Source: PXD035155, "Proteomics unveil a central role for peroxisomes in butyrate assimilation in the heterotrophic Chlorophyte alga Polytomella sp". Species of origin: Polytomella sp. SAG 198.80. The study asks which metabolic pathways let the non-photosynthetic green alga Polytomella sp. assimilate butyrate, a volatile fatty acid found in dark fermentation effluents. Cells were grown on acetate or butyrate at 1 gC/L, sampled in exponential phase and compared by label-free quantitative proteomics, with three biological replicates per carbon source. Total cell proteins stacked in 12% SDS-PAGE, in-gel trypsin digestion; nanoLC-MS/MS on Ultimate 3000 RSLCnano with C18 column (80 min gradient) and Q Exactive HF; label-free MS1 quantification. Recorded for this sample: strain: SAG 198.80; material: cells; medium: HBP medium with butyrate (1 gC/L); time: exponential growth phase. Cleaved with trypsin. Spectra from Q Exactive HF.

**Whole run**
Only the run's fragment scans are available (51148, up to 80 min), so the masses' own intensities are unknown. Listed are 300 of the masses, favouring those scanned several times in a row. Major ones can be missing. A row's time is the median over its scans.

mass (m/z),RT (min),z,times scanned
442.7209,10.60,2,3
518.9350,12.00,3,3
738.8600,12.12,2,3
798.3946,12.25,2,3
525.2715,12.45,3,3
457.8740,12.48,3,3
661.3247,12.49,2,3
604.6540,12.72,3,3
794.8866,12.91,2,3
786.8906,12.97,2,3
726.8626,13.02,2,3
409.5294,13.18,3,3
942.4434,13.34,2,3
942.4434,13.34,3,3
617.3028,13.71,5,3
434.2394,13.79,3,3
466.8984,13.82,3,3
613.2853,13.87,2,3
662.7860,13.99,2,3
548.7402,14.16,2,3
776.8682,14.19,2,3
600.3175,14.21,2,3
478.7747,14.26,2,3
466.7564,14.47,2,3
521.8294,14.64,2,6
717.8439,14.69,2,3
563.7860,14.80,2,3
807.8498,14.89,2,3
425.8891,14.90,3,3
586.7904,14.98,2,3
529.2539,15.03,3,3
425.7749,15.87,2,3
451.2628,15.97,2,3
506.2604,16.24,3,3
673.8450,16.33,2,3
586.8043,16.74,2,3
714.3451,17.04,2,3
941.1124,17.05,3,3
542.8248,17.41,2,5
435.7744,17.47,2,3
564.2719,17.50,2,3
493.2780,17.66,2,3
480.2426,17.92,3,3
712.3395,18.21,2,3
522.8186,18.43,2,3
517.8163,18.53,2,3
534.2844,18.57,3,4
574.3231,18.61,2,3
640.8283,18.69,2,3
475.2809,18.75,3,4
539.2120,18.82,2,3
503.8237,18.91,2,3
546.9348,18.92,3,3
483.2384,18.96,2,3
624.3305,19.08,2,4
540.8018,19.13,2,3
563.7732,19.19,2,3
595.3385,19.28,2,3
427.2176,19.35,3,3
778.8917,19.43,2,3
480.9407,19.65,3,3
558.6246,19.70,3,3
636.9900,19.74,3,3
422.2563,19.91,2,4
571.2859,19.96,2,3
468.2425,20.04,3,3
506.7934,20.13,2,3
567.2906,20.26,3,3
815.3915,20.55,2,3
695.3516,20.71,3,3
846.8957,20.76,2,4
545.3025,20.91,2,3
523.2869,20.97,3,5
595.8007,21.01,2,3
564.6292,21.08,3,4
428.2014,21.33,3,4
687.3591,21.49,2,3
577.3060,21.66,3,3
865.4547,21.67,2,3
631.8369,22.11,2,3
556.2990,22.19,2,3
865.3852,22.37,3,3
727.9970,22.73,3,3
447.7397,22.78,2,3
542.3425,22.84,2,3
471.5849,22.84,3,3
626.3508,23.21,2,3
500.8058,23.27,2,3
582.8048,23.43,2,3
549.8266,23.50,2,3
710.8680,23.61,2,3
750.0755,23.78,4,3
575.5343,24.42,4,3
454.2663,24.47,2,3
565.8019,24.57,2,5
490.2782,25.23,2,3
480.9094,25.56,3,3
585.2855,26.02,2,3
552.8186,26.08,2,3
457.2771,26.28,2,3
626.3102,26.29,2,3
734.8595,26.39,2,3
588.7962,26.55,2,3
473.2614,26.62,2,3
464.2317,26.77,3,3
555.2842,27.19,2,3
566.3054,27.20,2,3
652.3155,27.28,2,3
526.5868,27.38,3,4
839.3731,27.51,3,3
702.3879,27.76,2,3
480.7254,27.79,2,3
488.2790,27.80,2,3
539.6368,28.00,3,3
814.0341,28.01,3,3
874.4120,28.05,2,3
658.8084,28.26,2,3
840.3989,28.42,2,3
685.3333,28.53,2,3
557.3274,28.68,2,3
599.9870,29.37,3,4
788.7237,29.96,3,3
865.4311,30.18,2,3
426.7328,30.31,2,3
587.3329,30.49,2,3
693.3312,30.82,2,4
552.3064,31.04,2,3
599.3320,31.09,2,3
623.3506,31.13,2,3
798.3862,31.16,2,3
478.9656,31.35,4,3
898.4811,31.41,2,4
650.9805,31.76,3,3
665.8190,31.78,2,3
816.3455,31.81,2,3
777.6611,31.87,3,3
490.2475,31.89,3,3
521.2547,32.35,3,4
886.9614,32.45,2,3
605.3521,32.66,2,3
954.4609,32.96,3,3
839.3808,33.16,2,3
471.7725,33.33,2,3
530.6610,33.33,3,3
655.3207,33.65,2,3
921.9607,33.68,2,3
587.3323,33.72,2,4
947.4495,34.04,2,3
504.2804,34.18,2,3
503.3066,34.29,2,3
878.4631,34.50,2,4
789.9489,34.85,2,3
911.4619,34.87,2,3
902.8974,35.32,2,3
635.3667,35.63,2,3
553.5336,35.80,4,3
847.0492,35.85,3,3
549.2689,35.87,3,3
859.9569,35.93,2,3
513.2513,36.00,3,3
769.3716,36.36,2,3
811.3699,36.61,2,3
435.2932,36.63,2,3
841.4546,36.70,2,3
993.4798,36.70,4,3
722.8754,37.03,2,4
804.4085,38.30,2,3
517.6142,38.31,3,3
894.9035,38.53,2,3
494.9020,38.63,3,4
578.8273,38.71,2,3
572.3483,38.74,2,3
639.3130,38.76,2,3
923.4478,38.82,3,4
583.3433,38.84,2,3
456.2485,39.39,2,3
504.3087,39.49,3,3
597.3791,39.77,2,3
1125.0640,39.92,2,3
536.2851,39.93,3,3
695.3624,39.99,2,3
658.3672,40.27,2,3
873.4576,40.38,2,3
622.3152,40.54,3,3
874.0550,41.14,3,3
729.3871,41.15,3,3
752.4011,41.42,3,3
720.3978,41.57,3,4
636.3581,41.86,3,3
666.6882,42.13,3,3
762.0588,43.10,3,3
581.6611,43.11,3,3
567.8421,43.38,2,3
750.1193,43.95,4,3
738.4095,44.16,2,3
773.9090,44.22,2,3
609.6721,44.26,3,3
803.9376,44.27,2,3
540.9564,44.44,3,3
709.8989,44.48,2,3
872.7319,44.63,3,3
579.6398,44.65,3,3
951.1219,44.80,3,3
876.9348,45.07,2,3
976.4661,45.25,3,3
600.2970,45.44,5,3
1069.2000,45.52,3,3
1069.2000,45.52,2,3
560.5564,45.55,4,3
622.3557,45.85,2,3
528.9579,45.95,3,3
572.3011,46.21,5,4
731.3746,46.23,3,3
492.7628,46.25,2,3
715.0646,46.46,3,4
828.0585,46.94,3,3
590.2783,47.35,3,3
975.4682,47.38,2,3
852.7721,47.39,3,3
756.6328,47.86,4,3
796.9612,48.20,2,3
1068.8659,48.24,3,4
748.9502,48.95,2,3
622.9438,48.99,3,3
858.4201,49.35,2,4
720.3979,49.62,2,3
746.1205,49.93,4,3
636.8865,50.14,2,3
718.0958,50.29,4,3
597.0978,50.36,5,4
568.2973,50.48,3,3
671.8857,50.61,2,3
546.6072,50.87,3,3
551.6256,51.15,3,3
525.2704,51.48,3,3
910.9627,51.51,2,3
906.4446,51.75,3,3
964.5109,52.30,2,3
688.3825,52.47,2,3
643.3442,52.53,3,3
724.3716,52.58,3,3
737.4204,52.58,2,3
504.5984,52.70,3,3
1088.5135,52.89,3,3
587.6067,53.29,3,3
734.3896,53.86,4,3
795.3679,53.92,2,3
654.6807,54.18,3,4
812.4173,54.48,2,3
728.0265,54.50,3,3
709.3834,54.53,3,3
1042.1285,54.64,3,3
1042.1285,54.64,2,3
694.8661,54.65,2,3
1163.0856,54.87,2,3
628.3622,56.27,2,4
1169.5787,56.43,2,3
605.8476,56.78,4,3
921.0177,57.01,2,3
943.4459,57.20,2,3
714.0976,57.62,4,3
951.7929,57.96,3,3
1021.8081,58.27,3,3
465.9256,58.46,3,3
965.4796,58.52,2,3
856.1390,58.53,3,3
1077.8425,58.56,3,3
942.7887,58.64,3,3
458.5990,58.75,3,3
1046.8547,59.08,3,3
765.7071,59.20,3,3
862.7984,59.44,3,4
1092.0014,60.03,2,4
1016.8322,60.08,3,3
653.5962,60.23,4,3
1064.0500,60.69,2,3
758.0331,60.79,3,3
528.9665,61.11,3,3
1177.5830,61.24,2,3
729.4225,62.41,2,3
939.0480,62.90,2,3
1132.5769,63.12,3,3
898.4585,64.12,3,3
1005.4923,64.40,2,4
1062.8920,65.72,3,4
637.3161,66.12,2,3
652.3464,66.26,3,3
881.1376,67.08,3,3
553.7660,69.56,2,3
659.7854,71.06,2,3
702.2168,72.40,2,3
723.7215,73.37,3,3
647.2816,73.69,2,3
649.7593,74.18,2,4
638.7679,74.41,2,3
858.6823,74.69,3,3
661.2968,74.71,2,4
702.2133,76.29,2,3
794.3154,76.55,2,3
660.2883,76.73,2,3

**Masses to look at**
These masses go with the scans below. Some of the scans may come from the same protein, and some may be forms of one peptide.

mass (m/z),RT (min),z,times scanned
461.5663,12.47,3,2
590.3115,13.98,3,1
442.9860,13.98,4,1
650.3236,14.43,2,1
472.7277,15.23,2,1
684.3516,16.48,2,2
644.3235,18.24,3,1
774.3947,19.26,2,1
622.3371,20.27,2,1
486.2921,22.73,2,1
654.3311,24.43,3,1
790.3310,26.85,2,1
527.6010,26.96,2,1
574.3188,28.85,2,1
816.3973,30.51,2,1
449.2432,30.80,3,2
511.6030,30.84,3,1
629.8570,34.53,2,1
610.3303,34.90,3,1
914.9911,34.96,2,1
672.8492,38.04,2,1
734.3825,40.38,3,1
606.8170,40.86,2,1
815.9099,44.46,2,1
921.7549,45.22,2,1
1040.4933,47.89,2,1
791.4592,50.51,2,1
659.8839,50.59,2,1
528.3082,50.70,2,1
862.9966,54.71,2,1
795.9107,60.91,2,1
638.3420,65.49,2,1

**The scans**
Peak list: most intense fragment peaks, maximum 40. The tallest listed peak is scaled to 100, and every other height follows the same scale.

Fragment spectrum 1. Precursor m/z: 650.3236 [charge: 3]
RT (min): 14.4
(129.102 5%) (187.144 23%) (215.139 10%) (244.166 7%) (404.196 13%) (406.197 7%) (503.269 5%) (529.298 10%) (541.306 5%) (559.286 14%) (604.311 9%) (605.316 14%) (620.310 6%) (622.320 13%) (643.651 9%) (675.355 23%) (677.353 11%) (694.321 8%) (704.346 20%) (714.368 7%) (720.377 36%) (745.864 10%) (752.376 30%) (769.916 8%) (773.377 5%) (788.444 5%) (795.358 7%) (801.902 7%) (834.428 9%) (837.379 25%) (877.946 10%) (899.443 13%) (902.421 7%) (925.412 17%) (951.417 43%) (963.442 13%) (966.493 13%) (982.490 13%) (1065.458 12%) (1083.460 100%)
Top candidate: QSEVGLVRDPATGDM[Oxidation]VEK picked at isotope +2 (prob. 80%)
From: V-type proton ATPase subunit a (PPAR00522_LOCUS17434, A0A7S0VAI9, Polytomella parva), if the peptide is right
What each peak is: 129.102 (y1-H2O), 643.651 (p-H2O^3+), 694.321 (y6), 704.346 (b14-H2O^2+), 720.377 (y14-CH4SO^2+), 752.376 (y14^2+), 769.916 (y15-CH4SO^2+), 795.358 (y7), 801.902 (y15^2+), 899.443 (y9-CH4SO), 963.442 (y9), 966.493 (b9-H2O)

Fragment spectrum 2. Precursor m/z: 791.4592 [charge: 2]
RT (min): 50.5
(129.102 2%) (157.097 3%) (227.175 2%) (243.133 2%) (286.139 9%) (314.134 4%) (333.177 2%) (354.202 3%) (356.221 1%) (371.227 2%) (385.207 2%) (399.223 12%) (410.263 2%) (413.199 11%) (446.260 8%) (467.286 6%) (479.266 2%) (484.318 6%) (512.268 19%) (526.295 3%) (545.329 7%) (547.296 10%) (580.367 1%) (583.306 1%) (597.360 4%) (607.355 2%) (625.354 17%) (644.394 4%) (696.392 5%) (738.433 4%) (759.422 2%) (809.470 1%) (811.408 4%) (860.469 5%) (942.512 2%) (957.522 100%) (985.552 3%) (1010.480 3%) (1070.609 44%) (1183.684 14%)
Top candidate: GVELLLPTDVVIADK (prob. 99%)
From: Phosphoglycerate kinase (A6XGS1, Polytomella parva)
What each peak is: 129.102 (a2), 157.097 (b2), 227.175 (int LL), 243.133 (int EL), 286.139 (b3), 314.134 (int PTD), 333.177 (y3), 371.227 (a4), 399.223 (b4), 446.260 (y4), 479.266 (y9^2+), 512.268 (int PTDVV), 545.329 (y5), 625.354 (int PTDVVI), 644.394 (y6), 759.422 (y7), 860.469 (y8), 957.522 (y9), 1070.609 (y10), 1183.684 (y11)

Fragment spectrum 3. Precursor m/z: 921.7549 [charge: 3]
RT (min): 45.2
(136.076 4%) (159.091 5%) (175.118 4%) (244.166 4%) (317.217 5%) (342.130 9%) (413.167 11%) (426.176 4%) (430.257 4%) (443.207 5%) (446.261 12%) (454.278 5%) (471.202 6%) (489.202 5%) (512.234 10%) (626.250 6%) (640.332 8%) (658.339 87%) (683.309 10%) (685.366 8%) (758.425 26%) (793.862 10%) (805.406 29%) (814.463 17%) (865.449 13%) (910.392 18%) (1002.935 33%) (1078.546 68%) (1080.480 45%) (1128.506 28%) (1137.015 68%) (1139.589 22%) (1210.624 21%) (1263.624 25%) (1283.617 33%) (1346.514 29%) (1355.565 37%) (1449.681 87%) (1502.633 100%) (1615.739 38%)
Top candidate: GMGGSVLGVWC[Carbamidomethyl]AHGEGQC[Carbamidomethyl]LFPDEAVK picked at isotope +2 (prob. 90%)
From: Phosphoribosylformylglycinamidine synthase (PPAR00522_LOCUS18776, A0A7S0YPV6, Polytomella parva)
What each peak is: 159.091 (Imm-W), 317.217 (y3), 342.130 (int PDE), 413.167 (int PDEA), 446.261 (y4), 471.202 (b6-H2O), 512.234 (int PDEAV), 640.332 (y6-H2O), 658.339 (y6), 793.862 (y14^2+), 805.406 (y7), 1080.480 (y19^2+), 1128.506 (y20-NH3^2+), 1137.015 (y20^2+), 1449.681 (y13)

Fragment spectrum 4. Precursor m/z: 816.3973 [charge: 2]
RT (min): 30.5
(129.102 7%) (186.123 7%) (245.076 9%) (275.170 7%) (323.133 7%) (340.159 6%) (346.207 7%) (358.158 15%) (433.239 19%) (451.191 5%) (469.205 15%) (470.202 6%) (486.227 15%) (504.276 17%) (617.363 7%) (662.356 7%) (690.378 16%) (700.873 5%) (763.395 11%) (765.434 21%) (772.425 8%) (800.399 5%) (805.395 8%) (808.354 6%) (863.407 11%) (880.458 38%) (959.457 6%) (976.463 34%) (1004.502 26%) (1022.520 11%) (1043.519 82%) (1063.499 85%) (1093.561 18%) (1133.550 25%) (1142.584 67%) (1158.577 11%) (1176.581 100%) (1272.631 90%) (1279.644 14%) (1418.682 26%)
Top candidate: NVGEVEGEGVTEWVK (prob. 90%)
From: Uncharacterized protein (PPAR00522_LOCUS7066, A0A7S0YB93, Polytomella parva)
What each peak is: 129.102 (y1-H2O), 186.123 (a2), 662.356 (y5), 1004.502 (y9), 1133.550 (y10), 1418.682 (y13)

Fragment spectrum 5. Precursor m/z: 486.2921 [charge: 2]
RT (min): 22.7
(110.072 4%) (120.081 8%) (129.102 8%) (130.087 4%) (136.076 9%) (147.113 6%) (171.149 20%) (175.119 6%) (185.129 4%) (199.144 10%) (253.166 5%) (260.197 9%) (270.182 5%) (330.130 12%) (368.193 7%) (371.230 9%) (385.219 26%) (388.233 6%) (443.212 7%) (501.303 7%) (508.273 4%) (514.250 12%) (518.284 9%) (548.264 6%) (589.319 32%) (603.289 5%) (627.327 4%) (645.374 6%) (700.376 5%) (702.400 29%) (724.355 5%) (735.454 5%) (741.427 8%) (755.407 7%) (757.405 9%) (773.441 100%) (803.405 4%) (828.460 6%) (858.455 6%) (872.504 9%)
Top candidate: VVAIAEELK (prob. 99%)
From: Cyclic nucleotide-binding domain-containing protein (PPAR00522_LOCUS985, A0A7S0YDM1, Polytomella parva)
What each peak is: 129.102 (y1-H2O), 130.087 (y1-NH3), 147.113 (y1), 171.149 (a2), 185.129 (int AI), 199.144 (b2), 260.197 (y2), 270.182 (b3), 330.130 (int AEE), 371.230 (y3-H2O), 443.212 (int IAEE), 518.284 (y4), 589.319 (y5), 702.400 (y6), 773.441 (y7), 872.504 (y8)

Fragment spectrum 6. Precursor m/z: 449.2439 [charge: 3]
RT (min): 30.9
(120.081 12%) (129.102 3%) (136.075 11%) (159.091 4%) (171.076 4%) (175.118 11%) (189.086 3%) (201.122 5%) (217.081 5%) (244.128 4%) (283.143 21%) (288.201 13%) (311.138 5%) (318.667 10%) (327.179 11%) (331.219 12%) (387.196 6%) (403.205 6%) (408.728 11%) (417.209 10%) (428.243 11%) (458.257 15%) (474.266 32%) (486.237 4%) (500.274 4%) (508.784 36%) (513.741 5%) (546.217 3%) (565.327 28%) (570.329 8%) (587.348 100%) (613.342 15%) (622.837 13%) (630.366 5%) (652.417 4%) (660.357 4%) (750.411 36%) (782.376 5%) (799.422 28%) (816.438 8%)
Top candidate: TDITVWALDRR (prob. 99%)
From: Cyclic nucleotide-binding domain-containing protein (PPAR00522_LOCUS985, A0A7S0YDM1, Polytomella parva)
What each peak is: 159.091 (Imm-W), 175.118 (y1), 189.086 (a2), 217.081 (b2), 331.219 (y2), 408.728 (y6^2+), 458.257 (y7^2+), 500.274 (y8-NH3^2+), 508.784 (y8^2+), 565.327 (y9^2+), 613.342 (y5-NH3), 622.837 (y10^2+), 630.366 (y5), 799.422 (y6-NH3), 816.438 (y6)

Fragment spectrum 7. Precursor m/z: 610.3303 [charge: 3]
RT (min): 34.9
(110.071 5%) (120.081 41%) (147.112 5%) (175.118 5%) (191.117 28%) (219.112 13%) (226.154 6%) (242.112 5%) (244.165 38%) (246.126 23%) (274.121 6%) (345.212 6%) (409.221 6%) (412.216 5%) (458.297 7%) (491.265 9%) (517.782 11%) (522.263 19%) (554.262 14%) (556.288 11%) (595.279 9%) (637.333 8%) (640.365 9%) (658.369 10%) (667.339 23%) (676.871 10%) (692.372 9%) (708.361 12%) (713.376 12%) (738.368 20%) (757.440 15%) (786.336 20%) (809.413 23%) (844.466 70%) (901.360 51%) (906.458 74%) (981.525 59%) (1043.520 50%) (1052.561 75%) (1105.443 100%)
Top candidate: FATGTVSIAHSVAELTPK (prob. 99%)
From: Phosphoglycerate kinase (A6XGS1, Polytomella parva)
What each peak is: 110.071 (Imm-H), 120.081 (Imm-F), 147.112 (y1), 191.117 (a2), 219.112 (b2), 226.154 (y2-H2O), 244.165 (y2), 345.212 (y3), 458.297 (y4), 491.265 (y9^2+), 517.782 (y10-H2O^2+), 640.365 (y6-H2O), 658.369 (y6), 757.440 (y7), 844.466 (y8), 981.525 (y9), 1052.561 (y10)

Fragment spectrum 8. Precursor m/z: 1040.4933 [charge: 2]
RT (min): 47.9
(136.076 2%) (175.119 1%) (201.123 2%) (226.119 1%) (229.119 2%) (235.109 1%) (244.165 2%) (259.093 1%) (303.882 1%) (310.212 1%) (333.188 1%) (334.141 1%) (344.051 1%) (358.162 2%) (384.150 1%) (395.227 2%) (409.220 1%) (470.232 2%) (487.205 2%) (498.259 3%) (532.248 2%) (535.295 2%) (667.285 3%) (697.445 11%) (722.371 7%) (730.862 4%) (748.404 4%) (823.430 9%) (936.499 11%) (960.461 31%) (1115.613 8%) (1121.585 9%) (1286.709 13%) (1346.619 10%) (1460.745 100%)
Top candidate: DIEEMPQNNALTLFEASR picked at isotope +2 (prob. 98%)
From: Uncharacterized protein (PPAR00522_LOCUS8954, A0A7S0YIP5, Polytomella parva)
What each peak is: 175.119 (y1), 201.123 (a2), 226.119 (int PQ), 229.119 (b2), 259.093 (int EE), 333.188 (y3), 358.162 (b3), 487.205 (b4), 722.371 (y6), 823.430 (y7), 936.499 (y8), 1121.585 (y10), 1460.745 (y13)

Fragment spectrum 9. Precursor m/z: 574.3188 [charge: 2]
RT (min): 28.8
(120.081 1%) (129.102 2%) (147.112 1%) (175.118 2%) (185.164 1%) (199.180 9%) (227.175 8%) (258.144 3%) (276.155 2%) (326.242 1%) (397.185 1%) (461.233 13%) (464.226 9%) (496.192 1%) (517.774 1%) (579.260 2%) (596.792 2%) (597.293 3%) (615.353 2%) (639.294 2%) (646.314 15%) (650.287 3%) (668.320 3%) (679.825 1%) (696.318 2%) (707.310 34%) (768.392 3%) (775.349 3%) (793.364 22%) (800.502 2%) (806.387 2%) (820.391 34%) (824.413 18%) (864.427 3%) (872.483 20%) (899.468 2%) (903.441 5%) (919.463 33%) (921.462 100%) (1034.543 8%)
Top candidate: ILPGVAALDEK, carrying a sodium ion in place of a proton (+21.982 Da) at an undetermined site (prob. 90%)
From: Phosphoglycerate kinase (A6XGS1, Polytomella parva)
What each peak is: 129.102 (y1-H2O), 147.112 (y1), 199.180 (a2), 227.175 (b2), 258.144 (y2-H2O), 276.155 (y2), 461.233 (y9^2+), 517.774 (y10^2+), 668.320 (y6), 806.387 (y8-H2O), 824.413 (y8), 872.483 (b9), 903.441 (y9-H2O), 921.462 (y9), 1034.543 (y10)

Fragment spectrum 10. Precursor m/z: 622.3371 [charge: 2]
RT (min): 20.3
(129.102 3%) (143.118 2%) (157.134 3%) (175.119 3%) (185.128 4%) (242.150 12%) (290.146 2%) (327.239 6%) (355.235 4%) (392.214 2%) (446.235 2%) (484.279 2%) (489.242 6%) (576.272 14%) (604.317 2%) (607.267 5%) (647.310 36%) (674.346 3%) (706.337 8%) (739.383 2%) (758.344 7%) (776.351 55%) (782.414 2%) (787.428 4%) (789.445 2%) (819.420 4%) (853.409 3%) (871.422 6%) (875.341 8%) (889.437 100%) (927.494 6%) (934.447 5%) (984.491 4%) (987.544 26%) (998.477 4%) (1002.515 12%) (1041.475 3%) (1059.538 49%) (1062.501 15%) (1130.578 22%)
Top candidate: IAGILEASGGAER (prob. 99%)
From: Uncharacterized protein (PPAR00522_LOCUS17258, A0A7S0VE84, Polytomella parva)
What each peak is: 157.134 (a2), 175.119 (y1), 185.128 (b2), 242.150 (b3), 327.239 (a4), 355.235 (b4), 489.242 (y5), 576.272 (y6), 647.310 (y7), 758.344 (y8-H2O), 776.351 (y8), 871.422 (y9-H2O), 889.437 (y9), 1002.515 (y10), 1059.538 (y11), 1130.578 (y12)

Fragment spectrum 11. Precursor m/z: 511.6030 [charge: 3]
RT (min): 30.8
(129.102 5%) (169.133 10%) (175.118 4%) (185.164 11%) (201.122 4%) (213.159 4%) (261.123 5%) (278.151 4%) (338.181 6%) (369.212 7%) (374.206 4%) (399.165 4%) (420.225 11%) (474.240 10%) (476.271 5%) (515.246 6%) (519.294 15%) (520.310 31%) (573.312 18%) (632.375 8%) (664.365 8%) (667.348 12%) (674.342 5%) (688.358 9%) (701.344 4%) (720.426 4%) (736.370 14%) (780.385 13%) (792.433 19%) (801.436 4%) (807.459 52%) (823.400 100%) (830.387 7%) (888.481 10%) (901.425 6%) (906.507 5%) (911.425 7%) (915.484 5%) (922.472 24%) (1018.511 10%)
Top candidate: DTGLKGEEAIVAAMK (prob. 90%)
From: Cyclic nucleotide-binding domain-containing protein (PPAR00522_LOCUS985, A0A7S0YDM1, Polytomella parva)
What each peak is: 129.102 (y1-H2O), 261.123 (y2-NH3), 278.151 (y2), 420.225 (y4), 519.294 (y5), 632.375 (y6), 701.344 (b7), 830.387 (b8), 901.425 (b9), 1018.511 (y10)

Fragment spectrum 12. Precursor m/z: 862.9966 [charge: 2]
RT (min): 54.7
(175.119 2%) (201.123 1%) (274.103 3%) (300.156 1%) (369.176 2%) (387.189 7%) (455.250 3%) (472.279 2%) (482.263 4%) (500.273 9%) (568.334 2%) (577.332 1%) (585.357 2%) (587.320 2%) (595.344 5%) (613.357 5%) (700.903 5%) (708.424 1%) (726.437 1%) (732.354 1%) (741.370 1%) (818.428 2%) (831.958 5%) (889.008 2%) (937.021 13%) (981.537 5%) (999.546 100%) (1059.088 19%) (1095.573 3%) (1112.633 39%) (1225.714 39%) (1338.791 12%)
Top candidate: SGELLLLPTTISLPDR (prob. 99%)
From: Cyclic nucleotide-binding domain-containing protein (PPAR00522_LOCUS985, A0A7S0YDM1, Polytomella parva)
What each peak is: 175.119 (y1), 201.123 (int IS), 274.103 (b3), 300.156 (int GEL), 369.176 (b4-H2O), 387.189 (b4), 472.279 (a5), 482.263 (b5-H2O), 500.273 (b5), 587.320 (y5), 595.344 (b6-H2O), 613.357 (b6), 708.424 (b7-H2O), 726.437 (b7), 981.537 (y9-H2O), 999.546 (y9), 1112.633 (y10), 1225.714 (b12), 1338.791 (b13)

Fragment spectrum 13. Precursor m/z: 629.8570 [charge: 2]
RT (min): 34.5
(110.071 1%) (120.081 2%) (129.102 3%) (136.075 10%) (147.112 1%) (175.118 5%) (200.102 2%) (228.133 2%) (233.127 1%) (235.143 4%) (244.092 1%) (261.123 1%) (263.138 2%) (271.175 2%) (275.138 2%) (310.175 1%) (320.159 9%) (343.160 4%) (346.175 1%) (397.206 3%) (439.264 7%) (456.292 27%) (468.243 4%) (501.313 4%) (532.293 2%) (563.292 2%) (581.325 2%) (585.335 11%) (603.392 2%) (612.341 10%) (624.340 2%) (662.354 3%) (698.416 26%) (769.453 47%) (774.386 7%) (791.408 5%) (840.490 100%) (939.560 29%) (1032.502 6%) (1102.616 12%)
Top candidate: GVYVAALEPALR (prob. 90%)
From: Uncharacterized protein (PPAR00522_LOCUS17258, A0A7S0VE84, Polytomella parva)
What each peak is: 129.102 (a2), 136.075 (Imm-Y), 175.118 (y1), 235.143 (int VY-CO), 263.138 (int VY), 271.175 (y2-NH3), 320.159 (b3), 439.264 (y4-NH3), 456.292 (y4), 585.335 (y5), 698.416 (y6), 769.453 (y7), 840.490 (y8), 939.560 (y9), 1102.616 (y10)

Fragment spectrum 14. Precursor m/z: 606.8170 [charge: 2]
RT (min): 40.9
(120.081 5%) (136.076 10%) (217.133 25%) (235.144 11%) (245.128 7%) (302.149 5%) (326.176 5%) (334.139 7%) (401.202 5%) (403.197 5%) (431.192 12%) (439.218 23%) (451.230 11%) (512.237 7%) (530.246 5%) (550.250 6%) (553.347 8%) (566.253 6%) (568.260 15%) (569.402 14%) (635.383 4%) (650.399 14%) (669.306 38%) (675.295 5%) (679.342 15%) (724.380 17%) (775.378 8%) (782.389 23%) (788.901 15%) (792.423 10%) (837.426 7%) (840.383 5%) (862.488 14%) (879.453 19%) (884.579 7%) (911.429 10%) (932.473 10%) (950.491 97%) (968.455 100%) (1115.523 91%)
Top candidate: YVASLLDFER (prob. 99%)
From: Glycerol-3-phosphate acyltransferase, chloroplastic (PPAR00522_LOCUS18372, A0A7S0YPF3, Polytomella parva)
What each peak is: 120.081 (Imm-F), 136.076 (Imm-Y), 235.144 (a2), 245.128 (b2-H2O), 403.197 (b4-H2O), 451.230 (y3), 566.253 (y4), 679.342 (y5), 792.423 (y6), 879.453 (y7), 932.473 (y8-H2O), 950.491 (y8)

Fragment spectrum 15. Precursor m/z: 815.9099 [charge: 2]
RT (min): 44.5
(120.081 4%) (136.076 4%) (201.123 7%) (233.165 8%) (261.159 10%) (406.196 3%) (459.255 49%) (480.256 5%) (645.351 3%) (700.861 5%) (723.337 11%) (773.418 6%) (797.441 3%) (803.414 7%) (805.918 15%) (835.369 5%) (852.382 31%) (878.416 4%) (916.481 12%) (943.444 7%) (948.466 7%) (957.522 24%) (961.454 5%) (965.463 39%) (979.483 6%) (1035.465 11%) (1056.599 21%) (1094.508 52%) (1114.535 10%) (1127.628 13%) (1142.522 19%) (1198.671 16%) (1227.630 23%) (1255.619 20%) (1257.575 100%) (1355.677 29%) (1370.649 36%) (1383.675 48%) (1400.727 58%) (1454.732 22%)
Top candidate: LFIYEIENEYAAR (prob. 99%)
From: Nucleotidyl transferase domain-containing protein (PPAR00522_LOCUS9898, A0A7S0UW06, Polytomella parva)
What each peak is: 120.081 (Imm-F), 136.076 (Imm-Y), 233.165 (a2), 261.159 (b2), 406.196 (int IYE), 480.256 (y4), 723.337 (y6), 852.382 (y7), 965.463 (y8), 1094.508 (y9), 1257.575 (y10), 1370.649 (y11)

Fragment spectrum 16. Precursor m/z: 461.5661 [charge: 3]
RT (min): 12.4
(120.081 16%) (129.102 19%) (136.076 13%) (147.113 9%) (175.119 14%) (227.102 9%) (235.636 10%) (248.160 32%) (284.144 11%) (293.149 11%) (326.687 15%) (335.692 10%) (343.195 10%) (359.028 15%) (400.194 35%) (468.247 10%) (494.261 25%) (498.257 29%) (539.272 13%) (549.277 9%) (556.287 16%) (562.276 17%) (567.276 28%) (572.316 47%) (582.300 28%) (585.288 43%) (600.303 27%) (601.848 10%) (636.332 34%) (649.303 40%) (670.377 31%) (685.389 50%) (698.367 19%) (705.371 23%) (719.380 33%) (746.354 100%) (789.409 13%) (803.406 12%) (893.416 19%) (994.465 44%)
Top candidate: KPYTFPSYHSR (prob. 99%)
From: Glycerol-3-phosphate acyltransferase, chloroplastic (PPAR00522_LOCUS18372, A0A7S0YPF3, Polytomella parva)
What each peak is: 120.081 (Imm-F), 136.076 (Imm-Y), 175.119 (y1), 562.276 (y4), 649.303 (y5), 746.354 (y6), 803.406 (b7-H2O), 893.416 (y7), 994.465 (y8)
Another precursor seems to contribute: FRGHSIPELQAK (3+, m/z 461.59): 147.113 (y1), 498.257 (b4), 585.288 (b5), 685.389 (y6), 698.367 (b6)

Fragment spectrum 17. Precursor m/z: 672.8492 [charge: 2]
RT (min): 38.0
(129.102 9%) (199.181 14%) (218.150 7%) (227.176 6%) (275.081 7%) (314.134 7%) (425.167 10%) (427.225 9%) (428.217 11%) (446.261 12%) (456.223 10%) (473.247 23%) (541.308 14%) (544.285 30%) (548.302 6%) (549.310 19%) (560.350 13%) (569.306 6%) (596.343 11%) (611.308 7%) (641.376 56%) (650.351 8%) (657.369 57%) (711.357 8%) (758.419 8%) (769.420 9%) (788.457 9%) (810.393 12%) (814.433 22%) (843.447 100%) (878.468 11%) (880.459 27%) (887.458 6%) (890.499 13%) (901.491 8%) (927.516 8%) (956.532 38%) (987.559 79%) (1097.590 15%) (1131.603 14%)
Top candidate: GGC[Carbamidomethyl]LLWIAPSGGR picked at isotope +1 (prob. 99%)
From: Glycerol-3-phosphate acyltransferase, chloroplastic (PPAR00522_LOCUS18372, A0A7S0YPF3, Polytomella parva)
What each peak is: 275.081 (b3), 456.223 (y5-NH3), 473.247 (y5), 544.285 (y6), 657.369 (y7), 843.447 (y8), 956.532 (y9)

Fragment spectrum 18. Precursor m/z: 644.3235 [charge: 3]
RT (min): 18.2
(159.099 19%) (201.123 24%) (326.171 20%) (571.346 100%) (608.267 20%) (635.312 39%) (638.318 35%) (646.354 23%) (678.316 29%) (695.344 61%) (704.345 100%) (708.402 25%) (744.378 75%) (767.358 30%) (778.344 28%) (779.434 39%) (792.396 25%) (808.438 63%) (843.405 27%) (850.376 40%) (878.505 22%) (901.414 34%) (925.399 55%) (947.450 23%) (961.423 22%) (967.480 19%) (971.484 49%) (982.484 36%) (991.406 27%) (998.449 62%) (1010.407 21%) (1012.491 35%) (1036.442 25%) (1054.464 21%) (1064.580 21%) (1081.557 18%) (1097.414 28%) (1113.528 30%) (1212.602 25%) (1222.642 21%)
Top candidate: QSEVGLVRDPATGDMVEK (prob. 60%)
From: V-type proton ATPase subunit a (PPAR00522_LOCUS17434, A0A7S0VAI9, Polytomella parva), if the peptide is right
What each peak is: 638.318 (p-H2O^3+), 678.316 (y6), 704.345 (b14-H2O^2+), 744.378 (y14^2+), 947.450 (y9), 967.480 (b9-NH3), 1081.557 (b10)

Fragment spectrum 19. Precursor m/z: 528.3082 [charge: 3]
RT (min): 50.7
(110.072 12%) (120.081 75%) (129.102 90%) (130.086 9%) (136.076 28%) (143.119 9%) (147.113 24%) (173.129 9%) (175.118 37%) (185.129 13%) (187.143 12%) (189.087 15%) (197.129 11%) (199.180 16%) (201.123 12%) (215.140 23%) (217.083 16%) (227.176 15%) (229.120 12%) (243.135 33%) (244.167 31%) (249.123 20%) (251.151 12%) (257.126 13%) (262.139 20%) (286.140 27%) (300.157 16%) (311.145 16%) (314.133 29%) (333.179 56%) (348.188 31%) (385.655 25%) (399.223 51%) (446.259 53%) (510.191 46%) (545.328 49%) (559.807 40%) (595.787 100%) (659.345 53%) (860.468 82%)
Top candidate: GVELLLPTDVVIADK picked at isotope +1 (prob. 99%)
From: Phosphoglycerate kinase (A6XGS1, Polytomella parva)
What each peak is: 129.102 (a2), 130.086 (y1-NH3), 147.113 (y1), 262.139 (y2), 286.140 (b3), 300.157 (int IAD), 314.133 (int PTD), 333.179 (y3), 399.223 (b4), 446.259 (y4), 545.328 (y5), 860.468 (y8)

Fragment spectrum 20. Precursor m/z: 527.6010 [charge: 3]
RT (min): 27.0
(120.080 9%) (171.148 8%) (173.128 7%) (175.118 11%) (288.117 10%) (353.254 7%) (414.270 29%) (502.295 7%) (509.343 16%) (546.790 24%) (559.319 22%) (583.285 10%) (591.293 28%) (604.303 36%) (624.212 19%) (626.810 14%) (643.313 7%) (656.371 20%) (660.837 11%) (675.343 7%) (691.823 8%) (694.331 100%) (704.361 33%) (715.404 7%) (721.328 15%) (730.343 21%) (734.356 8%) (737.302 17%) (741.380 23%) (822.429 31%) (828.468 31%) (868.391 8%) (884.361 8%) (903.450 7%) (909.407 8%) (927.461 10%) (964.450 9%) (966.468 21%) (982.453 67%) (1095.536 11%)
Top candidate: VVTDALC[Carbamidomethyl]KPFSMGR (prob. 99%)
From: Glycerol-3-phosphate acyltransferase, chloroplastic (PPAR00522_LOCUS18372, A0A7S0YPF3, Polytomella parva)
What each peak is: 120.080 (Imm-F), 171.148 (a2), 175.118 (y1), 288.117 (int TDA), 675.343 (b12^2+), 691.823 (y12^2+), 694.331 (y6), 741.380 (y13^2+), 822.429 (y7), 964.450 (y8-H2O), 982.453 (y8), 1095.536 (y9)

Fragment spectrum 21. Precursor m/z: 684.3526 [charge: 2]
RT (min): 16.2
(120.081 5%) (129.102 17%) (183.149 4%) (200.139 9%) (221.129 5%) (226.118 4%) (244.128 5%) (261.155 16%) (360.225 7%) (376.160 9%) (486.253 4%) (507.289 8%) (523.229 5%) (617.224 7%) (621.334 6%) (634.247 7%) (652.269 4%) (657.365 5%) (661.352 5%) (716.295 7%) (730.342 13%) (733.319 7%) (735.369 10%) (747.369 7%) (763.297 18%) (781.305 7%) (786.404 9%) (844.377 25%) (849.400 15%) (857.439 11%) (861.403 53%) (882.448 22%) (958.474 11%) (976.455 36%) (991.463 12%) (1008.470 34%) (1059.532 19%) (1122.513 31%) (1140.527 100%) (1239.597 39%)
Top candidate: KGEENHGGAKVNK (prob. 65%)
From: Uncharacterized protein (PPAR00522_LOCUS11683, A0A7S0UYG3, Polytomella parva), if the peptide is right
What each peak is: 129.102 (y1-H2O), 244.128 (y2-NH3), 261.155 (y2), 360.225 (y3), 991.463 (b10-NH3), 1008.470 (b10), 1239.597 (y12)

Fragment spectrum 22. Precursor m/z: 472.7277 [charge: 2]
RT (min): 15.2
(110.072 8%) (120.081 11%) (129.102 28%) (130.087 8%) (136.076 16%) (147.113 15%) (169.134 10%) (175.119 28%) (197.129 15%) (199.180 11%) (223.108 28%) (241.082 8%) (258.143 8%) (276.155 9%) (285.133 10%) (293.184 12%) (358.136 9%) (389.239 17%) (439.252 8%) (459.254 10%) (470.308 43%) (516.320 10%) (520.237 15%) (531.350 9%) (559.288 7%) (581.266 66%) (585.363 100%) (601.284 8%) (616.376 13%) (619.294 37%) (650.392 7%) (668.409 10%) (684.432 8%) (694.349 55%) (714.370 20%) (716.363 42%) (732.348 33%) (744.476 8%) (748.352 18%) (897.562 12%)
Top candidate: SYLGAYDR (prob. 70%)
From: Glycerol-3-phosphate acyltransferase, chloroplastic (PPAR00522_LOCUS18372, A0A7S0YPF3, Polytomella parva), if the peptide is right
What each peak is: 136.076 (Imm-Y), 175.119 (y1), 223.108 (a2), 581.266 (y5), 694.349 (y6)

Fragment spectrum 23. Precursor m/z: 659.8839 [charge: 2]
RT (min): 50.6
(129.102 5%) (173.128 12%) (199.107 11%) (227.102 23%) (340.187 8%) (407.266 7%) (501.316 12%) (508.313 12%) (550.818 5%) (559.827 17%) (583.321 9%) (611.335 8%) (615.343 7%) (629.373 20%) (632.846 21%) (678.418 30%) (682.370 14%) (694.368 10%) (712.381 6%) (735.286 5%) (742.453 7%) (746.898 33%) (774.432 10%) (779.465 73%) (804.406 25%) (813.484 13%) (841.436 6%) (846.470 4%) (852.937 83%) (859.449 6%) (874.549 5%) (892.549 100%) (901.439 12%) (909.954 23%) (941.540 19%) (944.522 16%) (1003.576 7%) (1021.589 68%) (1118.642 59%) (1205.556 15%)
Top candidate: SIPEITGLTFLK (prob. 99%)
From: glutaredoxin-dependent peroxiredoxin (PPAR00522_LOCUS1923, A0A7S0UQP9, Polytomella parva)
What each peak is: 129.102 (y1-H2O), 173.128 (a2), 199.107 (int PE-CO), 227.102 (int PE), 340.187 (int IPE), 407.266 (y3), 508.313 (y4), 550.818 (y10-H2O^2+), 559.827 (y10^2+), 611.335 (int PEITGL), 678.418 (y6), 779.465 (y7), 892.549 (y8), 1003.576 (y9-H2O), 1021.589 (y9), 1118.642 (y10)

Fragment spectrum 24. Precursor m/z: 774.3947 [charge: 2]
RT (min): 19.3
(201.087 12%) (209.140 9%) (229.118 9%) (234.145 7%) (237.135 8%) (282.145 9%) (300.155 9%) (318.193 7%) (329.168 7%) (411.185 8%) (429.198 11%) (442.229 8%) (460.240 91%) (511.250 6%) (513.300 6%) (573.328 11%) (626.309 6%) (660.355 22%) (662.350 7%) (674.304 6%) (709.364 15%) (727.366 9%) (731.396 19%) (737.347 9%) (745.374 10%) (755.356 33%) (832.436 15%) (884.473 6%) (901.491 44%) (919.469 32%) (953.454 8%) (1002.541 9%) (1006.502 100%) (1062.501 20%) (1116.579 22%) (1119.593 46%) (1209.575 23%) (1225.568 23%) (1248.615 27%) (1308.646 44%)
Top candidate: EAVEISSTASLPESK (prob. 99%)
From: V-type proton ATPase subunit a (PPAR00522_LOCUS17434, A0A7S0VAI9, Polytomella parva)
What each peak is: 201.087 (b2), 229.118 (int VE), 234.145 (y2), 282.145 (b3-H2O), 300.155 (b3), 411.185 (b4-H2O), 429.198 (b4), 442.229 (y4-H2O), 460.240 (y4), 573.328 (y5), 660.355 (y6), 731.396 (y7), 832.436 (y8), 919.469 (y9), 1006.502 (y10), 1119.593 (y11), 1248.615 (y12)

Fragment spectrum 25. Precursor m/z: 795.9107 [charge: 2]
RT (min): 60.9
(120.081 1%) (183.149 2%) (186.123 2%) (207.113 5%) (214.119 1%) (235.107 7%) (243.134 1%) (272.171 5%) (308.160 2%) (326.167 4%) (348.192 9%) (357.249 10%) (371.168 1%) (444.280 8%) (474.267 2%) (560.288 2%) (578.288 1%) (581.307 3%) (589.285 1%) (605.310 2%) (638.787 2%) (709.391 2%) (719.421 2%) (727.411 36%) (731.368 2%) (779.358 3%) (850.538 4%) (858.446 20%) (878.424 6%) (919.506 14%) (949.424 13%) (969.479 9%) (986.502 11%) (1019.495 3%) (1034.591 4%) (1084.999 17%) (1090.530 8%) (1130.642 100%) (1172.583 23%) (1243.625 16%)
Top candidate: SFLAWQMPWSPLK (prob. 99%)
From: Phosphoribosylformylglycinamidine synthase (PPAR00522_LOCUS18776, A0A7S0YPV6, Polytomella parva)
What each peak is: 120.081 (Imm-F), 207.113 (a2), 235.107 (b2), 348.192 (b3), 357.249 (y3), 371.168 (int PWS), 444.280 (y4), 578.288 (y9-NH3^2+), 581.307 (int PWSPL), 605.310 (b5), 709.391 (y6-H2O), 727.411 (y6), 858.446 (y7), 969.479 (y8-NH3), 986.502 (y8), 1172.583 (y9), 1243.625 (y10)

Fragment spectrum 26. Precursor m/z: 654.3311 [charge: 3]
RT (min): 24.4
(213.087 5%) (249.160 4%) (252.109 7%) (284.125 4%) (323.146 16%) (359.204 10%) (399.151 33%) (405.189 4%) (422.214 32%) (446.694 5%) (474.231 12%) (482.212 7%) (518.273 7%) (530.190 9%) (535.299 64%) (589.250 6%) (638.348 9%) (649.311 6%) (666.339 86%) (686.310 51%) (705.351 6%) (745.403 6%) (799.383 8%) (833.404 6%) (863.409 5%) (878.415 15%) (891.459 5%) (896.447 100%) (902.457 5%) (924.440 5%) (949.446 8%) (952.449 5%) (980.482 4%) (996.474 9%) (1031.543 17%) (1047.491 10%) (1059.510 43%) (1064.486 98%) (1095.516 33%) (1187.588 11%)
Top candidate: IAEAFGANKYPLPDDSPR (prob. 99%)
From: V-type proton ATPase subunit a (PPAR00522_LOCUS17434, A0A7S0VAI9, Polytomella parva)
What each peak is: 359.204 (y3), 474.231 (y4), 589.250 (y5), 638.348 (b12^2+), 686.310 (y6), 799.383 (y7), 896.447 (y8), 902.457 (b9), 924.440 (y17^2+), 1059.510 (y9), 1187.588 (y10)

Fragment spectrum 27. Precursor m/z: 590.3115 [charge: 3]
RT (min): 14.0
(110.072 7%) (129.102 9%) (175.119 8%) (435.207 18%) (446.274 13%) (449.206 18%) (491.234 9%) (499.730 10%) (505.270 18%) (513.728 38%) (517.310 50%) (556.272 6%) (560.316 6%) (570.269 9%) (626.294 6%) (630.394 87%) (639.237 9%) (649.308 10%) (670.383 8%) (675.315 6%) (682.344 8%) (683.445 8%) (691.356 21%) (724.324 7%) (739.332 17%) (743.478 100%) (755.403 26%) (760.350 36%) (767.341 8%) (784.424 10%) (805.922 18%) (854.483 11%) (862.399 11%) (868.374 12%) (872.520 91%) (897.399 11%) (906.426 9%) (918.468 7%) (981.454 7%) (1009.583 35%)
Top candidate: SATKDEQHEILAVTAR (prob. 99%)
From: Glycerol-3-phosphate acyltransferase, chloroplastic (PPAR00522_LOCUS18372, A0A7S0YPF3, Polytomella parva)
What each peak is: 110.072 (Imm-H), 175.119 (y1), 446.274 (y4), 449.206 (b8^2+), 513.728 (b9^2+), 517.310 (y5), 560.316 (y10-H2O^2+), 570.269 (b10^2+), 630.394 (y6), 682.344 (y12-H2O^2+), 691.356 (y12^2+), 743.478 (y7), 755.403 (y13^2+), 760.350 (b7), 805.922 (y14^2+), 872.520 (y8), 897.399 (b8), 1009.583 (y9)

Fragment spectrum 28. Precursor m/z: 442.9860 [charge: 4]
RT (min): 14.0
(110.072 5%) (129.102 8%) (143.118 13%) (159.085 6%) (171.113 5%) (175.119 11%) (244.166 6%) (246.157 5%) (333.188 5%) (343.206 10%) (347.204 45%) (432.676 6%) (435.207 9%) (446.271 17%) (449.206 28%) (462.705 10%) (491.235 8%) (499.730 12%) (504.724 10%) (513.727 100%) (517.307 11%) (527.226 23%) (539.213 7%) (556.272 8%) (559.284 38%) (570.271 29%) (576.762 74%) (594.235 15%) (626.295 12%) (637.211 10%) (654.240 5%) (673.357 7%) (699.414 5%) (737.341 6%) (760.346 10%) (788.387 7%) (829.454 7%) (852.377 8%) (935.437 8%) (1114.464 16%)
Same neutral mass as scan 27, at another charge and at about the same time. The peaks in common include that scan's b7, b8^2+, b9^2+, b10^2+, y1, y4 and y5.
Top candidate: SATKDEQHEILAVTAR (prob. 99%)
From: Glycerol-3-phosphate acyltransferase, chloroplastic (PPAR00522_LOCUS18372, A0A7S0YPF3, Polytomella parva)
What each peak is: 110.072 (Imm-H), 143.118 (int AV-CO), 171.113 (int AV), 175.119 (y1), 246.157 (y2), 347.204 (y3), 446.271 (y4), 449.206 (b8^2+), 504.724 (b9-H2O^2+), 513.727 (b9^2+), 517.307 (y5), 570.271 (b10^2+), 760.346 (b7)

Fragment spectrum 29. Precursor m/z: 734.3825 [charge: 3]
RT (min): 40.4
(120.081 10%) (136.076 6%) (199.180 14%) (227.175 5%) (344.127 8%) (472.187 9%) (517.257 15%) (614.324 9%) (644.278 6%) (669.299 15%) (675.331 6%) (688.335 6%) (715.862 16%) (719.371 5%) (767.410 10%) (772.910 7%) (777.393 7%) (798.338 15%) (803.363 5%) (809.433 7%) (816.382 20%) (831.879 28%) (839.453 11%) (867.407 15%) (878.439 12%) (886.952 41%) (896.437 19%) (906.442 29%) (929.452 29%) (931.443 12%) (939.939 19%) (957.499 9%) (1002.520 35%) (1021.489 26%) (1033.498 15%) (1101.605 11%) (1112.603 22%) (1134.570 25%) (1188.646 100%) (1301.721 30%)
Top candidate: ILDSPMDQISNEDKEILLK (prob. 90%)
From: Uncharacterized protein (PPAR00522_LOCUS7066, A0A7S0YB93, Polytomella parva)
What each peak is: 199.180 (a2), 227.175 (b2), 344.127 (int PMD), 472.187 (int PMDQ), 772.910 (y13^2+), 878.439 (y15-NH3^2+), 886.952 (y15^2+), 1101.605 (y9), 1188.646 (y10), 1301.721 (y11)

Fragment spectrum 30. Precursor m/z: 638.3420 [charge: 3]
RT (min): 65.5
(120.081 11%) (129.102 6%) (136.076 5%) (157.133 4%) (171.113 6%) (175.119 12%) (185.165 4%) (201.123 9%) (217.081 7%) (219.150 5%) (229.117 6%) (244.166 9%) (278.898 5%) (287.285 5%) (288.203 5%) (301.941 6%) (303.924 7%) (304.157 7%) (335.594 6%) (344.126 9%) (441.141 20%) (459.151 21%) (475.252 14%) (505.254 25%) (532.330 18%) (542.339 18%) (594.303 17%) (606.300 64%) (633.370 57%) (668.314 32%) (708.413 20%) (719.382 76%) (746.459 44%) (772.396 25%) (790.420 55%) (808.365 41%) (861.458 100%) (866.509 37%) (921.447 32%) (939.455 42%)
Top candidate: APNAQWASLLAALTC[Carbamidomethyl]GLR (prob. 99%)
From: Uncharacterized protein (PPAR00522_LOCUS17258, A0A7S0VE84, Polytomella parva)
What each peak is: 171.113 (int GL), 175.119 (y1), 201.123 (int SL), 288.203 (y2), 505.254 (y4), 606.300 (y5), 668.314 (b6), 719.382 (y6), 790.420 (y7), 808.365 (b8-H2O), 861.458 (y8), 921.447 (b9-H2O), 939.455 (b9)

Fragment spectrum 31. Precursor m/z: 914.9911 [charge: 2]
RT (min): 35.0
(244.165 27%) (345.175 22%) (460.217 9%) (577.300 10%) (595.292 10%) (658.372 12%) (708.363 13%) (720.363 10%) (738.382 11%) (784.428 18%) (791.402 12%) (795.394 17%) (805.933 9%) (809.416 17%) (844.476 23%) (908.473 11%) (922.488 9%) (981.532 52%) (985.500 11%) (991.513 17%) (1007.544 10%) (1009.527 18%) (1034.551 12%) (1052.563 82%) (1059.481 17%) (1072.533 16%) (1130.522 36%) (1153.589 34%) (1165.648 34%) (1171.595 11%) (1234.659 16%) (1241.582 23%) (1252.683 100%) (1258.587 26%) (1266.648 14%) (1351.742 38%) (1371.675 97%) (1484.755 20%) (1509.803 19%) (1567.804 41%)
The same neutral mass as scan 7, at another charge and at about the same time. Shared peaks include scan 7's y2, y6, y8, y9 and y10.
Top candidate: FATGTVSIAHSVAELTPK (prob. 99%)
From: Phosphoglycerate kinase (A6XGS1, Polytomella parva)
What each peak is: 244.165 (y2), 345.175 (int GTVS), 460.217 (b5-H2O), 577.300 (b6), 658.372 (y6), 805.933 (y16^2+), 844.476 (y8), 981.532 (y9), 985.500 (b10), 1034.551 (y10-H2O), 1052.563 (y10), 1072.533 (b11), 1153.589 (b12-H2O), 1165.648 (y11), 1171.595 (b12), 1234.659 (y12-H2O), 1252.683 (y12), 1351.742 (y13), 1371.675 (b14), 1484.755 (b15), 1509.803 (y15), 1567.804 (b16-H2O)

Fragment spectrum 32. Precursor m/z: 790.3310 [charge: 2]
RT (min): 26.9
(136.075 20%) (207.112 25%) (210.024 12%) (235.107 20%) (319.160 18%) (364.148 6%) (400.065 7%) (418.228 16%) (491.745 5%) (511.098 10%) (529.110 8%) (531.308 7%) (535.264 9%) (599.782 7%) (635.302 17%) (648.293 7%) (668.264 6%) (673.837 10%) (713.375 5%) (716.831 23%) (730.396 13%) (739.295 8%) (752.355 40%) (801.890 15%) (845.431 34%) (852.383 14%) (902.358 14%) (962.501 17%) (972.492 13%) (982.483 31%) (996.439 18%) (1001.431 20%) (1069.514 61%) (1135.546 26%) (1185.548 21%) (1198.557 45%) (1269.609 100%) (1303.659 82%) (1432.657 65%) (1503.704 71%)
Top candidate: no peptide assigned

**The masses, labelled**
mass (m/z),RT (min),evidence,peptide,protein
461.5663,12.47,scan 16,KPYTFPSYHSR,"Glycerol-3-phosphate acyltransferase, chloroplastic (A0A7S0YPF3)"
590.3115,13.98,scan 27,SATKDEQHEILAVTAR,"Glycerol-3-phosphate acyltransferase, chloroplastic (A0A7S0YPF3)"
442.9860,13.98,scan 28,SATKDEQHEILAVTAR,"Glycerol-3-phosphate acyltransferase, chloroplastic (A0A7S0YPF3)"
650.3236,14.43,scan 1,QSEVGLVRDPATGDM[Oxidation]VEK picked at isotope +2 (uncertain),"V-type proton ATPase subunit a (A0A7S0VAI9), if the peptide is right"
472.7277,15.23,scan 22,SYLGAYDR (uncertain),"Glycerol-3-phosphate acyltransferase, chloroplastic (A0A7S0YPF3), if the peptide is right"
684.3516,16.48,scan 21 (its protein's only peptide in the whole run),KGEENHGGAKVNK (uncertain),"Uncharacterized protein (A0A7S0UYG3), if the peptide is right (rests on one peptide)"
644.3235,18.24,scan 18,QSEVGLVRDPATGDMVEK (uncertain),"V-type proton ATPase subunit a (A0A7S0VAI9), if the peptide is right"
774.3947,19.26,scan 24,EAVEISSTASLPESK,V-type proton ATPase subunit a (A0A7S0VAI9)
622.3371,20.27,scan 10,IAGILEASGGAER,Uncharacterized protein (A0A7S0VE84)
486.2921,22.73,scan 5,VVAIAEELK,Cyclic nucleotide-binding domain-containing protein (A0A7S0YDM1)
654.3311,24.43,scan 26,IAEAFGANKYPLPDDSPR,V-type proton ATPase subunit a (A0A7S0VAI9)
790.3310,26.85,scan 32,unlabelled,-
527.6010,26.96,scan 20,VVTDALC[Carbamidomethyl]KPFSMGR,"Glycerol-3-phosphate acyltransferase, chloroplastic (A0A7S0YPF3)"
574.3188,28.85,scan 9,ILPGVAALDEK with a sodium ion in place of a proton (+21.982 Da) (unlocalised),Phosphoglycerate kinase (A6XGS1)
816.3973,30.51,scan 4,NVGEVEGEGVTEWVK,Uncharacterized protein (A0A7S0YB93)
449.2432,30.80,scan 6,TDITVWALDRR,Cyclic nucleotide-binding domain-containing protein (A0A7S0YDM1)
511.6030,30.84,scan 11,DTGLKGEEAIVAAMK,Cyclic nucleotide-binding domain-containing protein (A0A7S0YDM1)
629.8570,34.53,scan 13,GVYVAALEPALR,Uncharacterized protein (A0A7S0VE84)
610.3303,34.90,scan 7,FATGTVSIAHSVAELTPK,Phosphoglycerate kinase (A6XGS1)
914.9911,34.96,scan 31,FATGTVSIAHSVAELTPK,Phosphoglycerate kinase (A6XGS1)
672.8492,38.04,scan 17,GGC[Carbamidomethyl]LLWIAPSGGR picked at isotope +1,"Glycerol-3-phosphate acyltransferase, chloroplastic (A0A7S0YPF3)"
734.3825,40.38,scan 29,ILDSPMDQISNEDKEILLK,Uncharacterized protein (A0A7S0YB93)
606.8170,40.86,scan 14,YVASLLDFER,"Glycerol-3-phosphate acyltransferase, chloroplastic (A0A7S0YPF3)"
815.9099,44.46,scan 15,LFIYEIENEYAAR,Nucleotidyl transferase domain-containing protein (A0A7S0UW06)
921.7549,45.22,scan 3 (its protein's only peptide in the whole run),GMGGSVLGVWC[Carbamidomethyl]AHGEGQC[Carbamidomethyl]LFPDEAVK picked at isotope +2,Phosphoribosylformylglycinamidine synthase (A0A7S0YPV6) (rests on one peptide)
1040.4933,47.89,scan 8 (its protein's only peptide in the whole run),DIEEMPQNNALTLFEASR picked at isotope +2,Uncharacterized protein (A0A7S0YIP5) (rests on one peptide)
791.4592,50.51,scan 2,GVELLLPTDVVIADK,Phosphoglycerate kinase (A6XGS1)
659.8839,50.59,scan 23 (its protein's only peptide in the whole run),SIPEITGLTFLK,glutaredoxin-dependent peroxiredoxin (A0A7S0UQP9) (rests on one peptide)
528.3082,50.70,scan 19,GVELLLPTDVVIADK picked at isotope +1,Phosphoglycerate kinase (A6XGS1)
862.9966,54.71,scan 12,SGELLLLPTTISLPDR,Cyclic nucleotide-binding domain-containing protein (A0A7S0YDM1)
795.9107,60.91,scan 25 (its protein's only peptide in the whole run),SFLAWQMPWSPLK,Phosphoribosylformylglycinamidine synthase (A0A7S0YPV6) (rests on one peptide)
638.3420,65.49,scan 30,APNAQWASLLAALTC[Carbamidomethyl]GLR,Uncharacterized protein (A0A7S0VE84)

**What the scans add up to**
- Scans 2, 7, 9, 19 and 31: 3 peptides of Phosphoglycerate kinase (A6XGS1, Polytomella parva). These scans cover residues 14-28, 84-101 and 143-153 of its 153 residues.
- Scans 3 and 25: 2 peptides of Phosphoribosylformylglycinamidine synthase (PPAR00522_LOCUS18776, A0A7S0YPV6, Polytomella parva). These scans cover residues 74-99 and 154-166 of its 192 residues.
- Scans 4 and 29: 2 peptides of Uncharacterized protein (PPAR00522_LOCUS7066, A0A7S0YB93, Polytomella parva). These scans cover residues 108-126 and 353-367 of its 398 residues.
- Scans 5, 6, 11 and 12: 4 peptides of Cyclic nucleotide-binding domain-containing protein (PPAR00522_LOCUS985, A0A7S0YDM1, Polytomella parva). These scans cover residues 271-281, 539-553, 569-577 and 601-616 of its 780 residues.
- Scans 10, 13 and 30: 3 peptides of Uncharacterized protein (PPAR00522_LOCUS17258, A0A7S0VE84, Polytomella parva). These scans cover residues 25-36, 68-80 and 84-101 of its 111 residues.
- Scans 14, 16, 17, 20, 27 and 28: 5 peptides of Glycerol-3-phosphate acyltransferase, chloroplastic (PPAR00522_LOCUS18372, A0A7S0YPF3, Polytomella parva). These scans cover residues 129-139, 153-162, 222-235, 274-286 and 373-388 of its 428 residues. Scan 22 may belong here too.
- Scans 24 and 26: 2 peptides of V-type proton ATPase subunit a (PPAR00522_LOCUS17434, A0A7S0VAI9, Polytomella parva). These scans cover residues 153-167 and 263-280 of its 861 residues. Scans 1 and 18 may belong here too.